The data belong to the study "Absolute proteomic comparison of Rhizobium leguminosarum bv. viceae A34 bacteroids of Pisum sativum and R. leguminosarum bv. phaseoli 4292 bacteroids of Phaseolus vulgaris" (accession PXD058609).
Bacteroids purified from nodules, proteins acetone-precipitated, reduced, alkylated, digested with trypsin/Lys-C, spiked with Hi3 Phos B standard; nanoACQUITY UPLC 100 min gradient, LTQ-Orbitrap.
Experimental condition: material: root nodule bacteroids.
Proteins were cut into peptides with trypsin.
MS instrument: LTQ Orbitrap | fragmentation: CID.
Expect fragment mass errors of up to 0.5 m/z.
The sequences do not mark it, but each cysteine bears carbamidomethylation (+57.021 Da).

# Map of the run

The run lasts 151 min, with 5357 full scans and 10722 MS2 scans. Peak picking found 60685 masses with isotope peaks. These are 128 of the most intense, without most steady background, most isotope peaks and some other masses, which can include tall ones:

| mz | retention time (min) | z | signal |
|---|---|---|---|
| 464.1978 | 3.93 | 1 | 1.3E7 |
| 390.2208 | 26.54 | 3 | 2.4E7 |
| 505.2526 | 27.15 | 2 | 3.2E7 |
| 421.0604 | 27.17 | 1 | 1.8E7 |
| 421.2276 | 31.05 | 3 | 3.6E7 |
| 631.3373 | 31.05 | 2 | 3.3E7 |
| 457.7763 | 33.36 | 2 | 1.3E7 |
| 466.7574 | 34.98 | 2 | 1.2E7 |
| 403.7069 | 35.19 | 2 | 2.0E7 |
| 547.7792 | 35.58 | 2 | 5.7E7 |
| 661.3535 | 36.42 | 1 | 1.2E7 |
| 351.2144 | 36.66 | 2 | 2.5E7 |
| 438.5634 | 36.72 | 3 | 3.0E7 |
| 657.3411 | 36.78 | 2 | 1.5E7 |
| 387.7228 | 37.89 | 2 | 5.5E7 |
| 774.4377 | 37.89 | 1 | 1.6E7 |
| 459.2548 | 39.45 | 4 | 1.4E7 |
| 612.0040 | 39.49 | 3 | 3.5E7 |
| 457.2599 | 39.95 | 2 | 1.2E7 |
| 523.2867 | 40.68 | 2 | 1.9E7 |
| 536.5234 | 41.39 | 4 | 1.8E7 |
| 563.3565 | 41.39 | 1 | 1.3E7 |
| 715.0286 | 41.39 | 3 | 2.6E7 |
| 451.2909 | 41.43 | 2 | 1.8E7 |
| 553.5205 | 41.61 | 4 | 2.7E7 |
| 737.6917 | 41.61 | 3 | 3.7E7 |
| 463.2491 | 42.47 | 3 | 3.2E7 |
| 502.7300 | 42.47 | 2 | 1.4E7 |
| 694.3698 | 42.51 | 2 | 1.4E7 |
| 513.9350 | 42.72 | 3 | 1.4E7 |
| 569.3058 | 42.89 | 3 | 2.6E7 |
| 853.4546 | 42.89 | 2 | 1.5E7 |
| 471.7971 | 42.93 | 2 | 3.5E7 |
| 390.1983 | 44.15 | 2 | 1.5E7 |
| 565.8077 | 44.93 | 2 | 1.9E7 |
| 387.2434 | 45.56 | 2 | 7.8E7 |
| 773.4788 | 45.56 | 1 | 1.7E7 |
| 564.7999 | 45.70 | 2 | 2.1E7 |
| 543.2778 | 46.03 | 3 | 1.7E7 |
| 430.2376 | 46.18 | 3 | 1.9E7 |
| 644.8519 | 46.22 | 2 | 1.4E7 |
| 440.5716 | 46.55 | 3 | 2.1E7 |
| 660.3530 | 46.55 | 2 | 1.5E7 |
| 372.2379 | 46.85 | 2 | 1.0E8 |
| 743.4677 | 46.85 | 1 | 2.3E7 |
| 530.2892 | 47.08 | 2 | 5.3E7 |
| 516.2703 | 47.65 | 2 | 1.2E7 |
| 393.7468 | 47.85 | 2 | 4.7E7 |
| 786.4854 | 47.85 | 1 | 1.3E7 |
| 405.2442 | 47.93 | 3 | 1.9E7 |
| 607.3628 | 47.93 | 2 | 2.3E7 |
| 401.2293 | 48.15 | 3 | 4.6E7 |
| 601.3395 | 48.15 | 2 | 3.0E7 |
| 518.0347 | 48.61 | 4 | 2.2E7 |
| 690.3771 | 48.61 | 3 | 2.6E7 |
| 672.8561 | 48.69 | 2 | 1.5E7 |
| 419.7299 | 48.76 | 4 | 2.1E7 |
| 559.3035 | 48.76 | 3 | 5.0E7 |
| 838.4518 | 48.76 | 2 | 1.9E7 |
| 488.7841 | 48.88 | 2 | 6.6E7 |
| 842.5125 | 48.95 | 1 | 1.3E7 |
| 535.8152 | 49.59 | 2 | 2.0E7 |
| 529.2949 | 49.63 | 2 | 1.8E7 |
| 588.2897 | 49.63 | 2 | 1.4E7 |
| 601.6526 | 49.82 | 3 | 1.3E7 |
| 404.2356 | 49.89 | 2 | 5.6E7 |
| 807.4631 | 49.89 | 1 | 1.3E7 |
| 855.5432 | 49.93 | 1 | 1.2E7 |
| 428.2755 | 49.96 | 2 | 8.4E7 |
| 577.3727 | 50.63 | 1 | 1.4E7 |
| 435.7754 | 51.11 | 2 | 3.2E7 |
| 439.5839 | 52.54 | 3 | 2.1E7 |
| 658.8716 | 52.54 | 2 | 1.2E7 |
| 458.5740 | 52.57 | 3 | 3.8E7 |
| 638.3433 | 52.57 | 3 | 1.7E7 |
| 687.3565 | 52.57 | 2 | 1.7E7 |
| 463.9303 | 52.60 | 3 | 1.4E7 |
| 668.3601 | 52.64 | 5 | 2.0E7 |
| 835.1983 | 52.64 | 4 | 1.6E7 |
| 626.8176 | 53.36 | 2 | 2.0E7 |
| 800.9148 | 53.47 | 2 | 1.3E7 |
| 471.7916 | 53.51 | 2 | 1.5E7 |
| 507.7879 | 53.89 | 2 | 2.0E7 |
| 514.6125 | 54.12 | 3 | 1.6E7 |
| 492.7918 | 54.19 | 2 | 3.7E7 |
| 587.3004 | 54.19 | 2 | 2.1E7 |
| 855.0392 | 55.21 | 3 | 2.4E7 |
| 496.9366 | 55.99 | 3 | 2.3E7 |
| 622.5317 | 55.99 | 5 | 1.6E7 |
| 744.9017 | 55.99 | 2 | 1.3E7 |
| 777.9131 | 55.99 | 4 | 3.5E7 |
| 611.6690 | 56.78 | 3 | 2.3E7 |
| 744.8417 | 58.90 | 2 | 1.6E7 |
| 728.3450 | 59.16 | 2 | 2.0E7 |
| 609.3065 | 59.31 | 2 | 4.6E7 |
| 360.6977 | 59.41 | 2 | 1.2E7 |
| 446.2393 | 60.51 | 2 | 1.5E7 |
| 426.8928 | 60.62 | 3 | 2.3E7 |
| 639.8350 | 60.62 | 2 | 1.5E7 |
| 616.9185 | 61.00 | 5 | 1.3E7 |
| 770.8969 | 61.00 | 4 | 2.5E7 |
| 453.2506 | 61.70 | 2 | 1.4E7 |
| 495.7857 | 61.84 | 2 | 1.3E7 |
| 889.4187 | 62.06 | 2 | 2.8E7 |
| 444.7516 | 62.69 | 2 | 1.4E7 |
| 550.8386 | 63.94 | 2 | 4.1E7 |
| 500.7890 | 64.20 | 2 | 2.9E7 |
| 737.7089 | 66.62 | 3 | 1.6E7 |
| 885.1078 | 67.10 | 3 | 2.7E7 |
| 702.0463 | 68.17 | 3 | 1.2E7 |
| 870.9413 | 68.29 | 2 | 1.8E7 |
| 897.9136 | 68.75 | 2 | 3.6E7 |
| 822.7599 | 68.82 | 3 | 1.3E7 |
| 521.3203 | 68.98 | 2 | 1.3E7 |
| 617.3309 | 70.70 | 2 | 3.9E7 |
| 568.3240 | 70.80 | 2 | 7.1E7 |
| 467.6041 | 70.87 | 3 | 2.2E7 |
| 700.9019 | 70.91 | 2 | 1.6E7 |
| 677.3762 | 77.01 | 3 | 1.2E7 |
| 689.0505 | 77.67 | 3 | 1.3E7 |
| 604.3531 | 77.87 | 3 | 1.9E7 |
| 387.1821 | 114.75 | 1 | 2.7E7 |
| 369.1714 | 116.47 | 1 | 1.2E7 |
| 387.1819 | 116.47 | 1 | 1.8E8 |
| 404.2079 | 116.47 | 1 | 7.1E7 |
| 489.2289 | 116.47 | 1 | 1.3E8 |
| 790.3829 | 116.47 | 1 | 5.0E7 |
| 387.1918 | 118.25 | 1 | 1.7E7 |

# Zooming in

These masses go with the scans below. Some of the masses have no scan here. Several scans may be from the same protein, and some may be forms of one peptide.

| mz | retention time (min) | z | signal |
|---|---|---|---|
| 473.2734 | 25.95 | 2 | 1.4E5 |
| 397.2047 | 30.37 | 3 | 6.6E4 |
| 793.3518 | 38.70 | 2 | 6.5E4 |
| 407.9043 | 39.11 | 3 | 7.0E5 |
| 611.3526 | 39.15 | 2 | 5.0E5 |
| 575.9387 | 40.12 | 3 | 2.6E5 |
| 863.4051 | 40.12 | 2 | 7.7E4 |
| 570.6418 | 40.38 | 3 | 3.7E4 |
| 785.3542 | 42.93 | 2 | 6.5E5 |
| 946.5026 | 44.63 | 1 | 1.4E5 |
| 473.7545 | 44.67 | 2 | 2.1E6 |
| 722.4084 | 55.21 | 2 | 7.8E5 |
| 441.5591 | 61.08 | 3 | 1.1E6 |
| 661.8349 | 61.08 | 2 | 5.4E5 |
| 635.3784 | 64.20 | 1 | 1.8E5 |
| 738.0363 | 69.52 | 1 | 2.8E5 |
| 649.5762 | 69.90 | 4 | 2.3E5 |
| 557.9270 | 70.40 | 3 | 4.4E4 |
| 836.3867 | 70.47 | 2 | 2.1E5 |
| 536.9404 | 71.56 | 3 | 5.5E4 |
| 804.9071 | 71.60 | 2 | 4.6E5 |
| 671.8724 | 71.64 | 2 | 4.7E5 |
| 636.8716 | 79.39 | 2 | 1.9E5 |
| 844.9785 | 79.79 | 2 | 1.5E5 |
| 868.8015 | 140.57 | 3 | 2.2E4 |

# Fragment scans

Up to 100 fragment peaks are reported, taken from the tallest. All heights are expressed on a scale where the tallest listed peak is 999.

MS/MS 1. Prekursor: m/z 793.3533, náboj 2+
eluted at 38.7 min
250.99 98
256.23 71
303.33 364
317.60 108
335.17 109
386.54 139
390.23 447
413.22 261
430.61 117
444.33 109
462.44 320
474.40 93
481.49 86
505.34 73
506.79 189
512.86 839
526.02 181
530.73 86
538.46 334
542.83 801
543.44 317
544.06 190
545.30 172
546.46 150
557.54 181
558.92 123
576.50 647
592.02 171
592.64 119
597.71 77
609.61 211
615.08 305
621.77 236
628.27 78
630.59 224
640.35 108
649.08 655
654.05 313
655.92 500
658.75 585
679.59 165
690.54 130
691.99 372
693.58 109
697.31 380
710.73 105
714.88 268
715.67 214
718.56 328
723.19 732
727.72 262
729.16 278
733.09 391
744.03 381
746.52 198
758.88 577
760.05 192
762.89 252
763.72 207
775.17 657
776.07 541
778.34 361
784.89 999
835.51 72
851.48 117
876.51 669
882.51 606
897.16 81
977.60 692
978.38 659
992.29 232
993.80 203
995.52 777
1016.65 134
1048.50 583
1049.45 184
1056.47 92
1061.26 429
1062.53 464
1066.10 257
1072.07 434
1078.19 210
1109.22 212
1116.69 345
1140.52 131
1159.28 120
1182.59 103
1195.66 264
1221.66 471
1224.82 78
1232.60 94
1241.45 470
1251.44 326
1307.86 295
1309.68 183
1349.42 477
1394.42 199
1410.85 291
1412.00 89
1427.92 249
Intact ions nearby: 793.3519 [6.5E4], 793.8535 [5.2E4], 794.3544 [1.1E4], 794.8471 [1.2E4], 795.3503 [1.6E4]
Potential peptides:
- M(ox)DQFATADNTSAAAR 0.98
Assignments:
* 538.46 = b4
* 576.50 = y6
* 690.54 = y7
* 876.51 = y9
* 977.60 = y10
* 1048.50 = y11
* 1049.45 = y11 isotope
* 1195.66 = y12

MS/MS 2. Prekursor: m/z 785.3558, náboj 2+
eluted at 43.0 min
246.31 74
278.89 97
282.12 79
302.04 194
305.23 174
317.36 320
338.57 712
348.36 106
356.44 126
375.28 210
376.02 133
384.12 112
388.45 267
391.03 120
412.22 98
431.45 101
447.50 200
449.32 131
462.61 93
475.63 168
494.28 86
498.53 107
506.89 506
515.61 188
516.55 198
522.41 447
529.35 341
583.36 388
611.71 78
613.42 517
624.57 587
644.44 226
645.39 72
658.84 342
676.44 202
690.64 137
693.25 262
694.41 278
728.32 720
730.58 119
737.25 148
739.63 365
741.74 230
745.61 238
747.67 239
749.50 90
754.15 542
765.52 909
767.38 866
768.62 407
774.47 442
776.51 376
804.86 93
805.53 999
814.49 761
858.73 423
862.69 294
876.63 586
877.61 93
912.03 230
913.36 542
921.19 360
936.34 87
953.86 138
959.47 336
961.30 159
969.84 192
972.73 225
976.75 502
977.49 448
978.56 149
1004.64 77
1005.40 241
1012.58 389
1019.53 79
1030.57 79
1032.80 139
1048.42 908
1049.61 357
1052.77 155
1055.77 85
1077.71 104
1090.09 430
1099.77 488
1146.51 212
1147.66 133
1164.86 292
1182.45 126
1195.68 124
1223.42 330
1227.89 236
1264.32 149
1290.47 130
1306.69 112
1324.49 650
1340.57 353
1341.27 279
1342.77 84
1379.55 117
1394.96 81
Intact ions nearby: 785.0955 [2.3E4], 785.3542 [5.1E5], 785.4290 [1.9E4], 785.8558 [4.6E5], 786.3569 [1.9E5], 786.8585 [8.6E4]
Against scan 1, the neutral mass is about 15.99 Da lighter. The peaks in common include scan 1's y7, y9, y10, y11 and y12. Moved by the same mass: that scan's b4 to 522.41.
Potential peptides:
- MDQFATADNTSAAAR 0.99
Assignments:
* 246.31 = y2
* 317.36 = y3
* 375.28 = b3
* 388.45 = y4
* 475.63 = y5
* 494.28 = a4
* 522.41 = b4
* 676.44 = b6-H2O
* 690.64 = y7
* 694.41 = b6
* 765.52 = b7
* 776.51 = precursor-H2O 2+
* 805.53 = y8
* 876.63 = y9
* 877.61 = y9 isotope
* 977.49 = y10
* 978.56 = y10 isotope
* 1030.57 = y11-H2O
* 1048.42 = y11
* 1049.61 = y11 isotope
* 1077.71 = b10-H2O
* 1182.45 = b11
* 1195.68 = y12
* 1306.69 = b13-H2O or y13-NH3
* 1324.49 = b13

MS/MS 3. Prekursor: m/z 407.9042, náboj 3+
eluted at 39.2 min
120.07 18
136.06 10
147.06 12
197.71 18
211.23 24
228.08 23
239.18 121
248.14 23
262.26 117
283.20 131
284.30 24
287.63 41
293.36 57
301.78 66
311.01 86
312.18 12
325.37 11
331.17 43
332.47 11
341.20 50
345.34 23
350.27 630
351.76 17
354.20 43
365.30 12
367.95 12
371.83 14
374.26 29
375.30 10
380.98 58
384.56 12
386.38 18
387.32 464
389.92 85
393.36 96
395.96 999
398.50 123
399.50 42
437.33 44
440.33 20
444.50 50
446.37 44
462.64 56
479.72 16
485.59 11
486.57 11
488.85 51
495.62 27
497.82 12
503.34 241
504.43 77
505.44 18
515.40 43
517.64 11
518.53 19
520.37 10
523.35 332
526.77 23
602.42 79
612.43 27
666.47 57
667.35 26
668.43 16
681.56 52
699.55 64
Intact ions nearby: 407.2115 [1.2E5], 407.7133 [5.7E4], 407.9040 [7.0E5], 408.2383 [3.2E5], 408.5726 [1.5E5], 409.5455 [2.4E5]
Potential peptides:
- ARPPTPSALPSK 0.95
Assignments:
* 211.23 = b2-NH3
* 228.08 = b2
* 262.26 = b5 2+
* 311.01 = b6 2+
* 331.17 = y3
* 350.27 = y7 2+
* 389.92 = b8 2+
* 444.50 = y4
* 446.37 = b9 2+
* 515.40 = y5
* 523.35 = b5
* 699.55 = y7

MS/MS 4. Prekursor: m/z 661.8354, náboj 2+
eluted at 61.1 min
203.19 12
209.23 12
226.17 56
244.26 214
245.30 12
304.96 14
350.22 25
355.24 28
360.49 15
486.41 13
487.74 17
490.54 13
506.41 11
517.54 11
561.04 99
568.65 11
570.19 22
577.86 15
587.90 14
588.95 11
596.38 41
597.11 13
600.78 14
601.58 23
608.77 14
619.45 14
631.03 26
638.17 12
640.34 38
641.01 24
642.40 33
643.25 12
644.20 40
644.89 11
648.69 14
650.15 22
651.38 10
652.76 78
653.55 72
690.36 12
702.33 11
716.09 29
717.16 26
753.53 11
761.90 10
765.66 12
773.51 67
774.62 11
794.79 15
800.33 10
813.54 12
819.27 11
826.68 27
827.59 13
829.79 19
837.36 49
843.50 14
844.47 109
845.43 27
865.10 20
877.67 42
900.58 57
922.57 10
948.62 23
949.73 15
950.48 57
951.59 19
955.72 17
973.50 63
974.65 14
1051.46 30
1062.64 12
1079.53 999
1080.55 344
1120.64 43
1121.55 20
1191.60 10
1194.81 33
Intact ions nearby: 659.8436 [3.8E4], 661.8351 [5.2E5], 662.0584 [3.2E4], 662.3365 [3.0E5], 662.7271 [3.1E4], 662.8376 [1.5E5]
Potential peptides:
- MAFEAMRLEPK 0.99
Assignments:
* 226.17 = y2-H2O
* 244.26 = y2
* 350.22 = b3
* 355.24 = y3-H2O
* 561.04 = y9 2+
* 596.38 = y10 2+
* 642.40 = y5
* 643.25 = y5 isotope
* 652.76 = precursor-H2O 2+
* 773.51 = y6
* 774.62 = y6 isotope
* 837.36 = b7
* 844.47 = y7
* 845.43 = y7 isotope
* 950.48 = b8
* 951.59 = b8 isotope
* 973.50 = y8
* 974.65 = y8 isotope
* 1051.46 = a9
* 1079.53 = b9
* 1080.55 = b9 isotope
* 1120.64 = y9
* 1121.55 = y9 isotope

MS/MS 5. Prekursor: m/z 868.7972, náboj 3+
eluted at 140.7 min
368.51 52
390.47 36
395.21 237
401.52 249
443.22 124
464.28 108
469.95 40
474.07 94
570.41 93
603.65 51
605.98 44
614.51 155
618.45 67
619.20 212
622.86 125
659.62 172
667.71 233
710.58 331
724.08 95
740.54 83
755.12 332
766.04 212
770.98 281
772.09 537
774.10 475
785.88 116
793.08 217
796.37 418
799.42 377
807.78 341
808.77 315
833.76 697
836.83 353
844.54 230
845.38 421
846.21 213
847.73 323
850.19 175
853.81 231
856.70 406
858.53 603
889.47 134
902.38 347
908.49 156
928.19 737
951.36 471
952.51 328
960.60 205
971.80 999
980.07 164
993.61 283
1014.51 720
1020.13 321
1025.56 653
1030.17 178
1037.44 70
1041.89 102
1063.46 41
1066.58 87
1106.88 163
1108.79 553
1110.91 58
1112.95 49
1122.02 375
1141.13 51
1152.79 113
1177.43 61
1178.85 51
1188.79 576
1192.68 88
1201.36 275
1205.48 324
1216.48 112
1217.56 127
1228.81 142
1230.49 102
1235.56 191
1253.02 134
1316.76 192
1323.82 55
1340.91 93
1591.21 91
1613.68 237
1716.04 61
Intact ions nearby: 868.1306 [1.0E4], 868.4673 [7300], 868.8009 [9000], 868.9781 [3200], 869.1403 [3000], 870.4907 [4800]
Potential peptides: no confident match

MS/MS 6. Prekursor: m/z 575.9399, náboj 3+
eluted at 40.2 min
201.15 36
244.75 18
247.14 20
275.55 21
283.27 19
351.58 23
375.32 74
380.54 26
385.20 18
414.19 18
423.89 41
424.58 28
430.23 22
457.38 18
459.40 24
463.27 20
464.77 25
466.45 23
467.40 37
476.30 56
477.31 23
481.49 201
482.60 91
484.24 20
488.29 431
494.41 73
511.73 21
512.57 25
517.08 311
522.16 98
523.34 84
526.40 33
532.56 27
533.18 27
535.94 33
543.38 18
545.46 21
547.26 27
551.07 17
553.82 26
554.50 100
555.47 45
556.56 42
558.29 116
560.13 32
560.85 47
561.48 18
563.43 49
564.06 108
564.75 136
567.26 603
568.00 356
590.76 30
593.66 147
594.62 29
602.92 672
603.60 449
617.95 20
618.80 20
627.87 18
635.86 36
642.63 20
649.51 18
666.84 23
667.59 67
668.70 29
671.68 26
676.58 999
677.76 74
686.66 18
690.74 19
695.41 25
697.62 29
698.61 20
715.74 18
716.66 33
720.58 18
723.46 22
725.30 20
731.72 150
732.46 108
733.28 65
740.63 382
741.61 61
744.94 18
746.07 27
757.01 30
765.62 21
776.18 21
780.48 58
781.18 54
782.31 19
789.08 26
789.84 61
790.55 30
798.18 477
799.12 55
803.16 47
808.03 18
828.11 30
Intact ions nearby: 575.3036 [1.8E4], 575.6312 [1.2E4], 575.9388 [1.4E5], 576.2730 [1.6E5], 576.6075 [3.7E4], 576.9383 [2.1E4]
Potential peptides:
- MDQFATADNTSAAARR 0.99
Assignments:
* 247.14 = b2
* 375.32 = b3
* 481.49 = y9 2+
* 517.08 = y10 2+
* 522.16 = b4
* 558.29 = y11-H2O 2+
* 567.26 = y11 2+
* 602.92 = y12 2+
* 676.58 = y13 2+
* 731.72 = y14-H2O 2+
* 732.46 = y7
* 733.28 = y7 isotope
* 740.63 = y14 2+
* 798.18 = y15 2+

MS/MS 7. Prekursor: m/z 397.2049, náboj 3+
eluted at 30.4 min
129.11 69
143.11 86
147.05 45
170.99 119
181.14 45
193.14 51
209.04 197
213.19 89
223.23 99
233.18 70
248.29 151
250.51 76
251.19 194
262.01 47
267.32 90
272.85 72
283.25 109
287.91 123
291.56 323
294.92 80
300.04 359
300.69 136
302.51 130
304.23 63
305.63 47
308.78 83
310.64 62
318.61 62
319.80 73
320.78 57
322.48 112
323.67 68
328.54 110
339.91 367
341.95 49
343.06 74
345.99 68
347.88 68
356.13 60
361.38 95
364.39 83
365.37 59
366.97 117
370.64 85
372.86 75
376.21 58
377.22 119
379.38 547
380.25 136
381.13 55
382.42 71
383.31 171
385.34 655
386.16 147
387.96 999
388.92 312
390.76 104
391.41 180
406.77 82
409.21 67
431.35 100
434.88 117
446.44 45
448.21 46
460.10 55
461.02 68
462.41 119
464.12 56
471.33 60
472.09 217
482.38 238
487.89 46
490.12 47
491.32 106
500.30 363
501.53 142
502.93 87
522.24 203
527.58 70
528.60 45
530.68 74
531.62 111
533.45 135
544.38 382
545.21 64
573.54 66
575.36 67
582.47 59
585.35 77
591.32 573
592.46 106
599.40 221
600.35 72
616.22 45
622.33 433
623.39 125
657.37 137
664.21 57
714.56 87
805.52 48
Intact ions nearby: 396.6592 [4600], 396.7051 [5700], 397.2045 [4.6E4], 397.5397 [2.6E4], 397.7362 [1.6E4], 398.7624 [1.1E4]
Potential peptides:
- HALGPDVDHTK 0.99
Assignments:
* 181.14 = a2
* 248.29 = y2
* 300.04 = y5 2+
* 304.23 = b3-H2O
* 379.38 = b4
* 380.25 = b4 isotope
* 385.34 = y3
* 386.16 = y3 isotope
* 391.41 = precursor-H2O 3+
* 434.88 = y8 2+
* 472.09 = b9 2+
* 491.32 = y9 2+
* 500.30 = y4
* 522.24 = b10 2+
* 591.32 = b6
* 592.46 = b6 isotope
* 599.40 = y5
* 600.35 = y5 isotope
* 714.56 = y6
* 805.52 = b8

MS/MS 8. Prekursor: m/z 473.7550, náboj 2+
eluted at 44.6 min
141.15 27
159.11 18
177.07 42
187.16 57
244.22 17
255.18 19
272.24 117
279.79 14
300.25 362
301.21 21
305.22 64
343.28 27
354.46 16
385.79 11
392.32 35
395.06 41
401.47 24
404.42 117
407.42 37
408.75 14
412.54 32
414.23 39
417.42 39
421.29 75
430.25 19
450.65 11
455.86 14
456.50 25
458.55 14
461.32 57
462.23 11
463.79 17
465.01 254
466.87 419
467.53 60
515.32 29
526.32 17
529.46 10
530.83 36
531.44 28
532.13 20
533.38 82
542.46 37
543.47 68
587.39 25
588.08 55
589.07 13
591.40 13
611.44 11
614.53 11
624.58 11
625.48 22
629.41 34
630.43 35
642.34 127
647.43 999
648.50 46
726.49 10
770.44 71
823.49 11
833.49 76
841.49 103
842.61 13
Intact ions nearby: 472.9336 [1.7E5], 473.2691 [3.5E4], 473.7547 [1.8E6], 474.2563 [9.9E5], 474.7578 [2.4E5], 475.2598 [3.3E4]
Potential peptides:
- IWNEVKAS 0.99
Assignments:
* 177.07 = y2
* 272.24 = a2
* 300.25 = b2
* 305.22 = y3
* 404.42 = y4
* 414.23 = b3
* 417.42 = y7 2+
* 465.01 = precursor-H2O 2+
* 533.38 = y5
* 629.41 = y6-H2O
* 630.43 = y6-NH3
* 642.34 = b5
* 647.43 = y6
* 648.50 = y6 isotope
* 770.44 = b6
* 833.49 = y7
* 841.49 = b7
* 842.61 = b7 isotope

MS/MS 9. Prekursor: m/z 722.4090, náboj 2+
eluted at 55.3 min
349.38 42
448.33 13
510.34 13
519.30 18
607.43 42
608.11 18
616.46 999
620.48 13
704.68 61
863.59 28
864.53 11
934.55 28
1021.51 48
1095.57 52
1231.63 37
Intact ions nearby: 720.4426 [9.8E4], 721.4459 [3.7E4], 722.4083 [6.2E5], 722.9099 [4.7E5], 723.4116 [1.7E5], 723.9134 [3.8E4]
Potential peptides:
- VLPLSANETAVTTK 0.99
Assignments:
* 349.38 = y3
* 448.33 = y4
* 510.34 = b5
* 519.30 = y5
* 607.43 = y12-H2O 2+
* 616.46 = y12 2+
* 620.48 = y6
* 863.59 = y8
* 864.53 = y8 isotope
* 934.55 = y9
* 1021.51 = y10
* 1095.57 = b11
* 1231.63 = y12

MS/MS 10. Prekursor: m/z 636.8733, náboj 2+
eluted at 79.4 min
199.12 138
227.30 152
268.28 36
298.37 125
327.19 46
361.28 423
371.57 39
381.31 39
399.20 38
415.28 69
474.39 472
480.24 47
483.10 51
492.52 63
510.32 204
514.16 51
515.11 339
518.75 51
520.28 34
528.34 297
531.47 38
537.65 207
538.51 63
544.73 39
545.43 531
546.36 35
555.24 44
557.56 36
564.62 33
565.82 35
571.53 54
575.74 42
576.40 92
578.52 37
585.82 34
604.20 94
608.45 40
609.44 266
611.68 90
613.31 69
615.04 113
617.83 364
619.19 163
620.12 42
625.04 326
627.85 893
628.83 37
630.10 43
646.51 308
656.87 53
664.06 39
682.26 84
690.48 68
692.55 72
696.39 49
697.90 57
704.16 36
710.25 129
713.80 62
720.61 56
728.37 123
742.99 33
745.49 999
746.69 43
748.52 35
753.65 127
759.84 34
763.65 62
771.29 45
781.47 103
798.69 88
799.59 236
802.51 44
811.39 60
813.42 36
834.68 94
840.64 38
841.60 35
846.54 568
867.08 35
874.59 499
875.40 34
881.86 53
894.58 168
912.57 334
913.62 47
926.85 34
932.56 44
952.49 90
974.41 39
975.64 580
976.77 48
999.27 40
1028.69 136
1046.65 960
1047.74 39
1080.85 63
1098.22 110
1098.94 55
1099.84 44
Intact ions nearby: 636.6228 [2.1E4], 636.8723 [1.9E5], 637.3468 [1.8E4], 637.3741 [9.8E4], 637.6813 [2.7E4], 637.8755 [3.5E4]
Potential peptides:
- ILATEVTALWR 0.99
Assignments:
* 227.30 = b2
* 298.37 = b3
* 361.28 = y2
* 381.31 = b4-H2O
* 474.39 = y3
* 510.32 = b5-H2O
* 528.34 = b5
* 545.43 = y4
* 546.36 = y4 isotope
* 609.44 = b6-H2O
* 627.85 = precursor-H2O 2+
* 646.51 = y5
* 745.49 = y6
* 781.47 = b8-H2O
* 799.59 = b8
* 874.59 = y7
* 875.40 = y7 isotope
* 894.58 = b9-H2O
* 912.57 = b9
* 913.62 = b9 isotope
* 975.64 = y8
* 976.77 = y8 isotope
* 1028.69 = y9-H2O
* 1046.65 = y9
* 1047.74 = y9 isotope

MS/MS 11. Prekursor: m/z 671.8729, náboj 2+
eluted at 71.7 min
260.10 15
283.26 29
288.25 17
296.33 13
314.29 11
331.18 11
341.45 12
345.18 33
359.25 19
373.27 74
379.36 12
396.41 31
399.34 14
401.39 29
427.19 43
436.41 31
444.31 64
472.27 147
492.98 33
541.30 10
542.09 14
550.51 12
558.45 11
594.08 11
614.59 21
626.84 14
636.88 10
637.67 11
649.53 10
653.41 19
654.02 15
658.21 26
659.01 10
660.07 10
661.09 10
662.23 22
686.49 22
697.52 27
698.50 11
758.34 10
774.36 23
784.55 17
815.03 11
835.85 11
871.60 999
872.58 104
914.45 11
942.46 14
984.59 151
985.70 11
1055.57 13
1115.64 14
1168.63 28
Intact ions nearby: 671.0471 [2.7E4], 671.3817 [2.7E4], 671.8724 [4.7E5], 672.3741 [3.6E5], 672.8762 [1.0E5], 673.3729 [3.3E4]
Potential peptides:
- VGAMLPCNVILR 0.99
Assignments:
* 401.39 = y3
* 436.41 = y7 2+
* 444.31 = a5
* 472.27 = b5
* 492.98 = y8 2+
* 614.59 = y5
* 774.36 = y6
* 871.60 = y7
* 872.58 = y7 isotope
* 984.59 = y8
* 985.70 = y8 isotope
* 1168.63 = b11

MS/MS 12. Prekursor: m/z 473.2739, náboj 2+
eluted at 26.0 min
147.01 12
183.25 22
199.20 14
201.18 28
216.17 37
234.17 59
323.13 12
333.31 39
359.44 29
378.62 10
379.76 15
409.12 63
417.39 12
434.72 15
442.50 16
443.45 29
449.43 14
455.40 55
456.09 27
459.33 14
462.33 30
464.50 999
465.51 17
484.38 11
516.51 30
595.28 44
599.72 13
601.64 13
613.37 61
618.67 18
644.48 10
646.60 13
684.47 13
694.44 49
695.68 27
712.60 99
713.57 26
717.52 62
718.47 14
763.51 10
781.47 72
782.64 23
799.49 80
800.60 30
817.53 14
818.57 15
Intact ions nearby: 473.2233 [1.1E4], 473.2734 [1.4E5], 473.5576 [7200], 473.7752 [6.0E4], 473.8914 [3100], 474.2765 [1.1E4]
Potential peptides:
- EVVREVSK 0.99
Assignments:
* 201.18 = a2
* 216.17 = y2-H2O
* 234.17 = y2
* 333.31 = y3
* 359.44 = y6 2+
* 462.33 = y4
* 464.50 = precursor-H2O 2+
* 613.37 = b5
* 694.44 = b6-H2O
* 712.60 = b6
* 713.57 = b6 isotope
* 717.52 = y6
* 718.47 = y6 isotope
* 781.47 = b7-H2O
* 782.64 = b7-H2O isotope
* 799.49 = b7
* 800.60 = b7 isotope

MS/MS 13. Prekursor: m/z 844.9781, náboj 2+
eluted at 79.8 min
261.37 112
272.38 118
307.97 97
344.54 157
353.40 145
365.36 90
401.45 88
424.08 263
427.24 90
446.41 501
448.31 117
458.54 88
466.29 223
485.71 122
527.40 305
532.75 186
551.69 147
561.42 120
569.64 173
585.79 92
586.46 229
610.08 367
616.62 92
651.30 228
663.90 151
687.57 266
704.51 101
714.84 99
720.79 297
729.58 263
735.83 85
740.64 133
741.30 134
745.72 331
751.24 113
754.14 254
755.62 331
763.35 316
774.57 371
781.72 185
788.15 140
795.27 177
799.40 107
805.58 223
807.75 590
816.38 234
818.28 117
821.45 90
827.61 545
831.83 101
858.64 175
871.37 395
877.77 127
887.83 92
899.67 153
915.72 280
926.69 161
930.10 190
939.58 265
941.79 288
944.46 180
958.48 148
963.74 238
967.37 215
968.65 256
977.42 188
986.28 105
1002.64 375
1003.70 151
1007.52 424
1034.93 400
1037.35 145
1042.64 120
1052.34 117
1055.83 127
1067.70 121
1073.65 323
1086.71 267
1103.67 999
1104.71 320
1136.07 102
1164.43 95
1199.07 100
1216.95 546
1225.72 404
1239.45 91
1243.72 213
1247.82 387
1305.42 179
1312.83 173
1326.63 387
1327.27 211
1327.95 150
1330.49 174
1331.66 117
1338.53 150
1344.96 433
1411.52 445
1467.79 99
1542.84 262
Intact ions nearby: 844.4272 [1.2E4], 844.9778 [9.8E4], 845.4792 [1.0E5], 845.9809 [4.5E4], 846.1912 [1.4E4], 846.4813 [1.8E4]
Potential peptides:
- SGSLQLTSGIEGLSVLK 0.99
Assignments:
* 446.41 = y4
* 458.54 = y9 2+
* 586.46 = b6
* 616.62 = y6
* 687.57 = b7
* 729.58 = y14 2+
* 745.72 = y7
* 774.57 = b8
* 858.64 = y8
* 915.72 = y9
* 926.69 = b10-H2O
* 1002.64 = y10
* 1003.70 = y10 isotope
* 1073.65 = b11
* 1086.71 = y11-NH3
* 1103.67 = y11
* 1104.71 = y11 isotope
* 1216.95 = y12
* 1243.72 = b13
* 1312.83 = b14-H2O
* 1327.95 = y13-NH3
* 1344.96 = y13

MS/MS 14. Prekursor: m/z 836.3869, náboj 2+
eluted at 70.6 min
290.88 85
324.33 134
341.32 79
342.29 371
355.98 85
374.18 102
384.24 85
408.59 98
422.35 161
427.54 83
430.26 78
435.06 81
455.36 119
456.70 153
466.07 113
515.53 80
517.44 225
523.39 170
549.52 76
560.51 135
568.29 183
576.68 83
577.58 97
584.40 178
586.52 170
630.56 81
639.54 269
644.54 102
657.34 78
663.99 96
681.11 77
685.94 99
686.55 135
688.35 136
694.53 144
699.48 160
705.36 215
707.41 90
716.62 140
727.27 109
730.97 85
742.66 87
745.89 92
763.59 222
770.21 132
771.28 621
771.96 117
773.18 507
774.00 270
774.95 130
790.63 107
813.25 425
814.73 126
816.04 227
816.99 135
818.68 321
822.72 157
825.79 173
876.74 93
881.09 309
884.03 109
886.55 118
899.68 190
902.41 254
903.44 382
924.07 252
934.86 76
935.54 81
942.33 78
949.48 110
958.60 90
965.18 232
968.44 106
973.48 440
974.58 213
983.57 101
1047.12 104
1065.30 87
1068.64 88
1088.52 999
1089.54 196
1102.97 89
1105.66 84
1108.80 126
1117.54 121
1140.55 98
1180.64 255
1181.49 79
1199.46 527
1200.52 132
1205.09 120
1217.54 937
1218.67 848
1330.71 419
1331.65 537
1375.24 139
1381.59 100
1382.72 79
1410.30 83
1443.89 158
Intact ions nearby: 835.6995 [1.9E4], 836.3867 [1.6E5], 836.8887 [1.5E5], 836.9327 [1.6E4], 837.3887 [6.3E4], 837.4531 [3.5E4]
Potential peptides:
- MPLIEDAESYTMSGK 0.99
Assignments:
* 342.29 = b3
* 422.35 = y4
* 455.36 = b4
* 523.39 = y5
* 584.40 = b5
* 699.48 = b6
* 771.28 = y14 2+
* 902.41 = y8
* 968.44 = b9-H2O
* 973.48 = y9
* 974.58 = y9 isotope
* 1088.52 = y10
* 1089.54 = y10 isotope
* 1217.54 = y11
* 1218.67 = y11 isotope
* 1330.71 = y12
* 1381.59 = b12
* 1382.72 = b12 isotope

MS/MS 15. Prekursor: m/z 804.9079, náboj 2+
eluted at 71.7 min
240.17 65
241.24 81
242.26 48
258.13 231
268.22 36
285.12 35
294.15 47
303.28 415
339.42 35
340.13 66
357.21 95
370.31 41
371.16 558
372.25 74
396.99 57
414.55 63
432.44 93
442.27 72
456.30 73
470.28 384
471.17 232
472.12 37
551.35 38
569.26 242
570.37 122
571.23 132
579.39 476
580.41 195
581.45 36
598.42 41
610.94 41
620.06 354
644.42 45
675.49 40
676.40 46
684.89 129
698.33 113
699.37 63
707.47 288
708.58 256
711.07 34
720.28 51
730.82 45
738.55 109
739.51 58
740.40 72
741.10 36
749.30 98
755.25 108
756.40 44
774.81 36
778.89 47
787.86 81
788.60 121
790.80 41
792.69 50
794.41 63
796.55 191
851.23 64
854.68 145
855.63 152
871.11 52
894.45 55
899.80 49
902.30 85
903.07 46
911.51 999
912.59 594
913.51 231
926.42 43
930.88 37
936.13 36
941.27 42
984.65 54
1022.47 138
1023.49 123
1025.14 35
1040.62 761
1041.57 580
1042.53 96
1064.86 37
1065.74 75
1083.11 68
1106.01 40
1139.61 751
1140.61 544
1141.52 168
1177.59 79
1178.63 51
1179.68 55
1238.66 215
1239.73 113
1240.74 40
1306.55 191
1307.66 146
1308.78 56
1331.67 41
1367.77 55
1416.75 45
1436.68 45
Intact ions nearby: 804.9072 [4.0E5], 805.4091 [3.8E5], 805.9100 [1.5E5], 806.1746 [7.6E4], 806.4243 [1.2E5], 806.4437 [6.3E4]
Potential peptides:
- (ac)-AQEVVEGFKFEQR 0.99
Assignments:
* 285.12 = y2-H2O
* 303.28 = y2
* 371.16 = b3
* 372.25 = b3 isotope
* 432.44 = y3
* 442.27 = a4
* 456.30 = y7 2+
* 470.28 = b4
* 551.35 = b5-H2O
* 569.26 = b5
* 579.39 = y4
* 580.41 = y4 isotope
* 620.06 = y10 2+
* 698.33 = b6
* 699.37 = b6 isotope
* 707.47 = y5
* 854.68 = y6
* 894.45 = y7-NH3
* 911.51 = y7
* 912.59 = y7 isotope
* 1022.47 = y8-H2O
* 1040.62 = y8
* 1041.57 = y8 isotope
* 1139.61 = y9
* 1140.61 = y9 isotope
* 1177.59 = b10
* 1178.63 = b10 isotope
* 1238.66 = y10
* 1239.73 = y10 isotope
* 1306.55 = b11
* 1307.66 = b11 isotope
* 1367.77 = y11
* 1416.75 = b12-H2O

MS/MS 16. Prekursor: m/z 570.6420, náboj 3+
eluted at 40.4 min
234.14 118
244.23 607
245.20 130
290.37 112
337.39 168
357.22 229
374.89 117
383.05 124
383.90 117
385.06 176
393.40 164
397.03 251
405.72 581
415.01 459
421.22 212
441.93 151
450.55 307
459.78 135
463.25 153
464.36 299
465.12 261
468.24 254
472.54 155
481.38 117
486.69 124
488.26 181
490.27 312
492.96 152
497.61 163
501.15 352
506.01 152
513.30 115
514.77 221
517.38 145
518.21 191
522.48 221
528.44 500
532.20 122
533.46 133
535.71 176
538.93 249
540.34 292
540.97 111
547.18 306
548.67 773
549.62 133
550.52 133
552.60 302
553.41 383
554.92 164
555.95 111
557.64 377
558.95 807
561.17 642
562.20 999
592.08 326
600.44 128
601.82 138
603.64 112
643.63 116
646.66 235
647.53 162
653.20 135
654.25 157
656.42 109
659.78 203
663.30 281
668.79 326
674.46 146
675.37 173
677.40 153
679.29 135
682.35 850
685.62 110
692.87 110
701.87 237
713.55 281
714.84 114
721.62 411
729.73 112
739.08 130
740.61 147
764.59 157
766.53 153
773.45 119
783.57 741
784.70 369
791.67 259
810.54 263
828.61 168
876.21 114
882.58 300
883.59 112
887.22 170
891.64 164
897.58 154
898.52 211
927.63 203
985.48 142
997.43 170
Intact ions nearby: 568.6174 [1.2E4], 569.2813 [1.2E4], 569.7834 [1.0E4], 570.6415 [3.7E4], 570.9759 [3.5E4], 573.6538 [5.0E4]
Potential peptides:
- IEREGKDVTITAYSK 0.99
Assignments:
* 234.14 = y2
* 415.01 = b7 2+
* 441.93 = y8 2+
* 464.36 = b8 2+
* 468.24 = y4
* 490.27 = y13 3+
* 528.44 = b4
* 592.08 = y11 2+
* 656.42 = y12 2+
* 682.35 = y6
* 713.55 = b6
* 739.08 = b13 2+
* 783.57 = y7
* 784.70 = y7 isotope
* 828.61 = b7
* 882.58 = y8
* 883.59 = y8 isotope
* 927.63 = b8

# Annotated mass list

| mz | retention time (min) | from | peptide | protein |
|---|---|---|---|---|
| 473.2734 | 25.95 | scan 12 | EVVREVSK | Peroxidase (V7BR52) |
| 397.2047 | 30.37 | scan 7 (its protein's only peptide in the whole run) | HALGPDVDHTK | 3-hydroxyisobutyrate dehydrogenase (A0A7X0DYV4) (rests on one peptide) |
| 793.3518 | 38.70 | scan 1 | M(ox)DQFATADNTSAAAR | Transcriptional regulator with XRE-family HTH domain (A0A7W6YTH2) |
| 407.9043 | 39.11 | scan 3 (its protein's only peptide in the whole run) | ARPPTPSALPSK | ATP synthase subunit delta', mitochondrial (V7ALI7) (rests on one peptide) |
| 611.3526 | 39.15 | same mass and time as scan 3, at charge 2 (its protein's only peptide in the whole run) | ARPPTPSALPSK | ATP synthase subunit delta', mitochondrial (V7ALI7) (rests on one peptide) |
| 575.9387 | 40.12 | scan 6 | MDQFATADNTSAAARR | Transcriptional regulator with XRE-family HTH domain (A0A7W6YTH2) |
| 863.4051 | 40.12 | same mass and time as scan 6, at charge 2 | MDQFATADNTSAAARR | Transcriptional regulator with XRE-family HTH domain (A0A7W6YTH2) |
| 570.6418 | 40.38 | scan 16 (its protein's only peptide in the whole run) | IEREGKDVTITAYSK | Pyruvate dehydrogenase E1 component subunit beta (V7AZT1) (rests on one peptide) |
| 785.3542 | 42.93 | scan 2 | MDQFATADNTSAAAR | Transcriptional regulator with XRE-family HTH domain (A0A7W6YTH2) |
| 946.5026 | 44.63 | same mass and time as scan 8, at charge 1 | IWNEVKAS | Bacterial extracellular solute-binding family protein (A0A2Z4YRW7) |
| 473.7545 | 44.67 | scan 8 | IWNEVKAS | Bacterial extracellular solute-binding family protein (A0A2Z4YRW7) |
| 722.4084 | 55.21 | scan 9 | VLPLSANETAVTTK | Rieske (2Fe-2S) protein (A0A154IJ46) |
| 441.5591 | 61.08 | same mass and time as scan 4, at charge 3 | MAFEAMRLEPK | DUF302 domain-containing protein (A0A444IFF7) |
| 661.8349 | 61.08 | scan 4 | MAFEAMRLEPK | DUF302 domain-containing protein (A0A444IFF7) |
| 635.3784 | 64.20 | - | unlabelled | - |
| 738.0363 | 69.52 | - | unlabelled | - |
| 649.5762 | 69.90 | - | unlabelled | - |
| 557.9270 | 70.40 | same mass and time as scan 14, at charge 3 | MPLIEDAESYTMSGK | Rieske (2Fe-2S) protein (A0A154IJ46) |
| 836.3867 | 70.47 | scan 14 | MPLIEDAESYTMSGK | Rieske (2Fe-2S) protein (A0A154IJ46) |
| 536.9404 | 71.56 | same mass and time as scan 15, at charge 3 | (ac)-AQEVVEGFKFEQR | URIII |
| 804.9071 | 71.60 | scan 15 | (ac)-AQEVVEGFKFEQR | URIII |
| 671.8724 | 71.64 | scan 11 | VGAMLPCNVILR | DUF302 domain-containing protein (A0A444IFF7) |
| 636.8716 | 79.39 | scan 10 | ILATEVTALWR | URIII |
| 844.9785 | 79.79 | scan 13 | SGSLQLTSGIEGLSVLK | URIII |
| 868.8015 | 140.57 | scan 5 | unlabelled | - |

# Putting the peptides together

- Scans 1, 2 and 6: 2 peptides of Transcriptional regulator with XRE-family HTH domain (GGE66_006084, A0A7W6YTH2). These scans cover residues 1-16 of its 64 residues.
- Scans 4 and 11: 2 peptides of DUF302 domain-containing protein (GUK36_31730, A0A444IFF7). These scans cover residues 63-85 of its 129 residues.
- Scans 9 and 14: 2 peptides of Rieske (2Fe-2S) protein (A4A59_17340, A0A154IJ46). These scans cover residues 262-276 and 317-330 of its 414 residues.
- Scans 10, 13 and 15: 3 peptides of Uricase-2 (URIII, P53763, Phaseolus vulgaris). These scans cover residues 2-14, 143-159 and 183-193 of its 308 residues.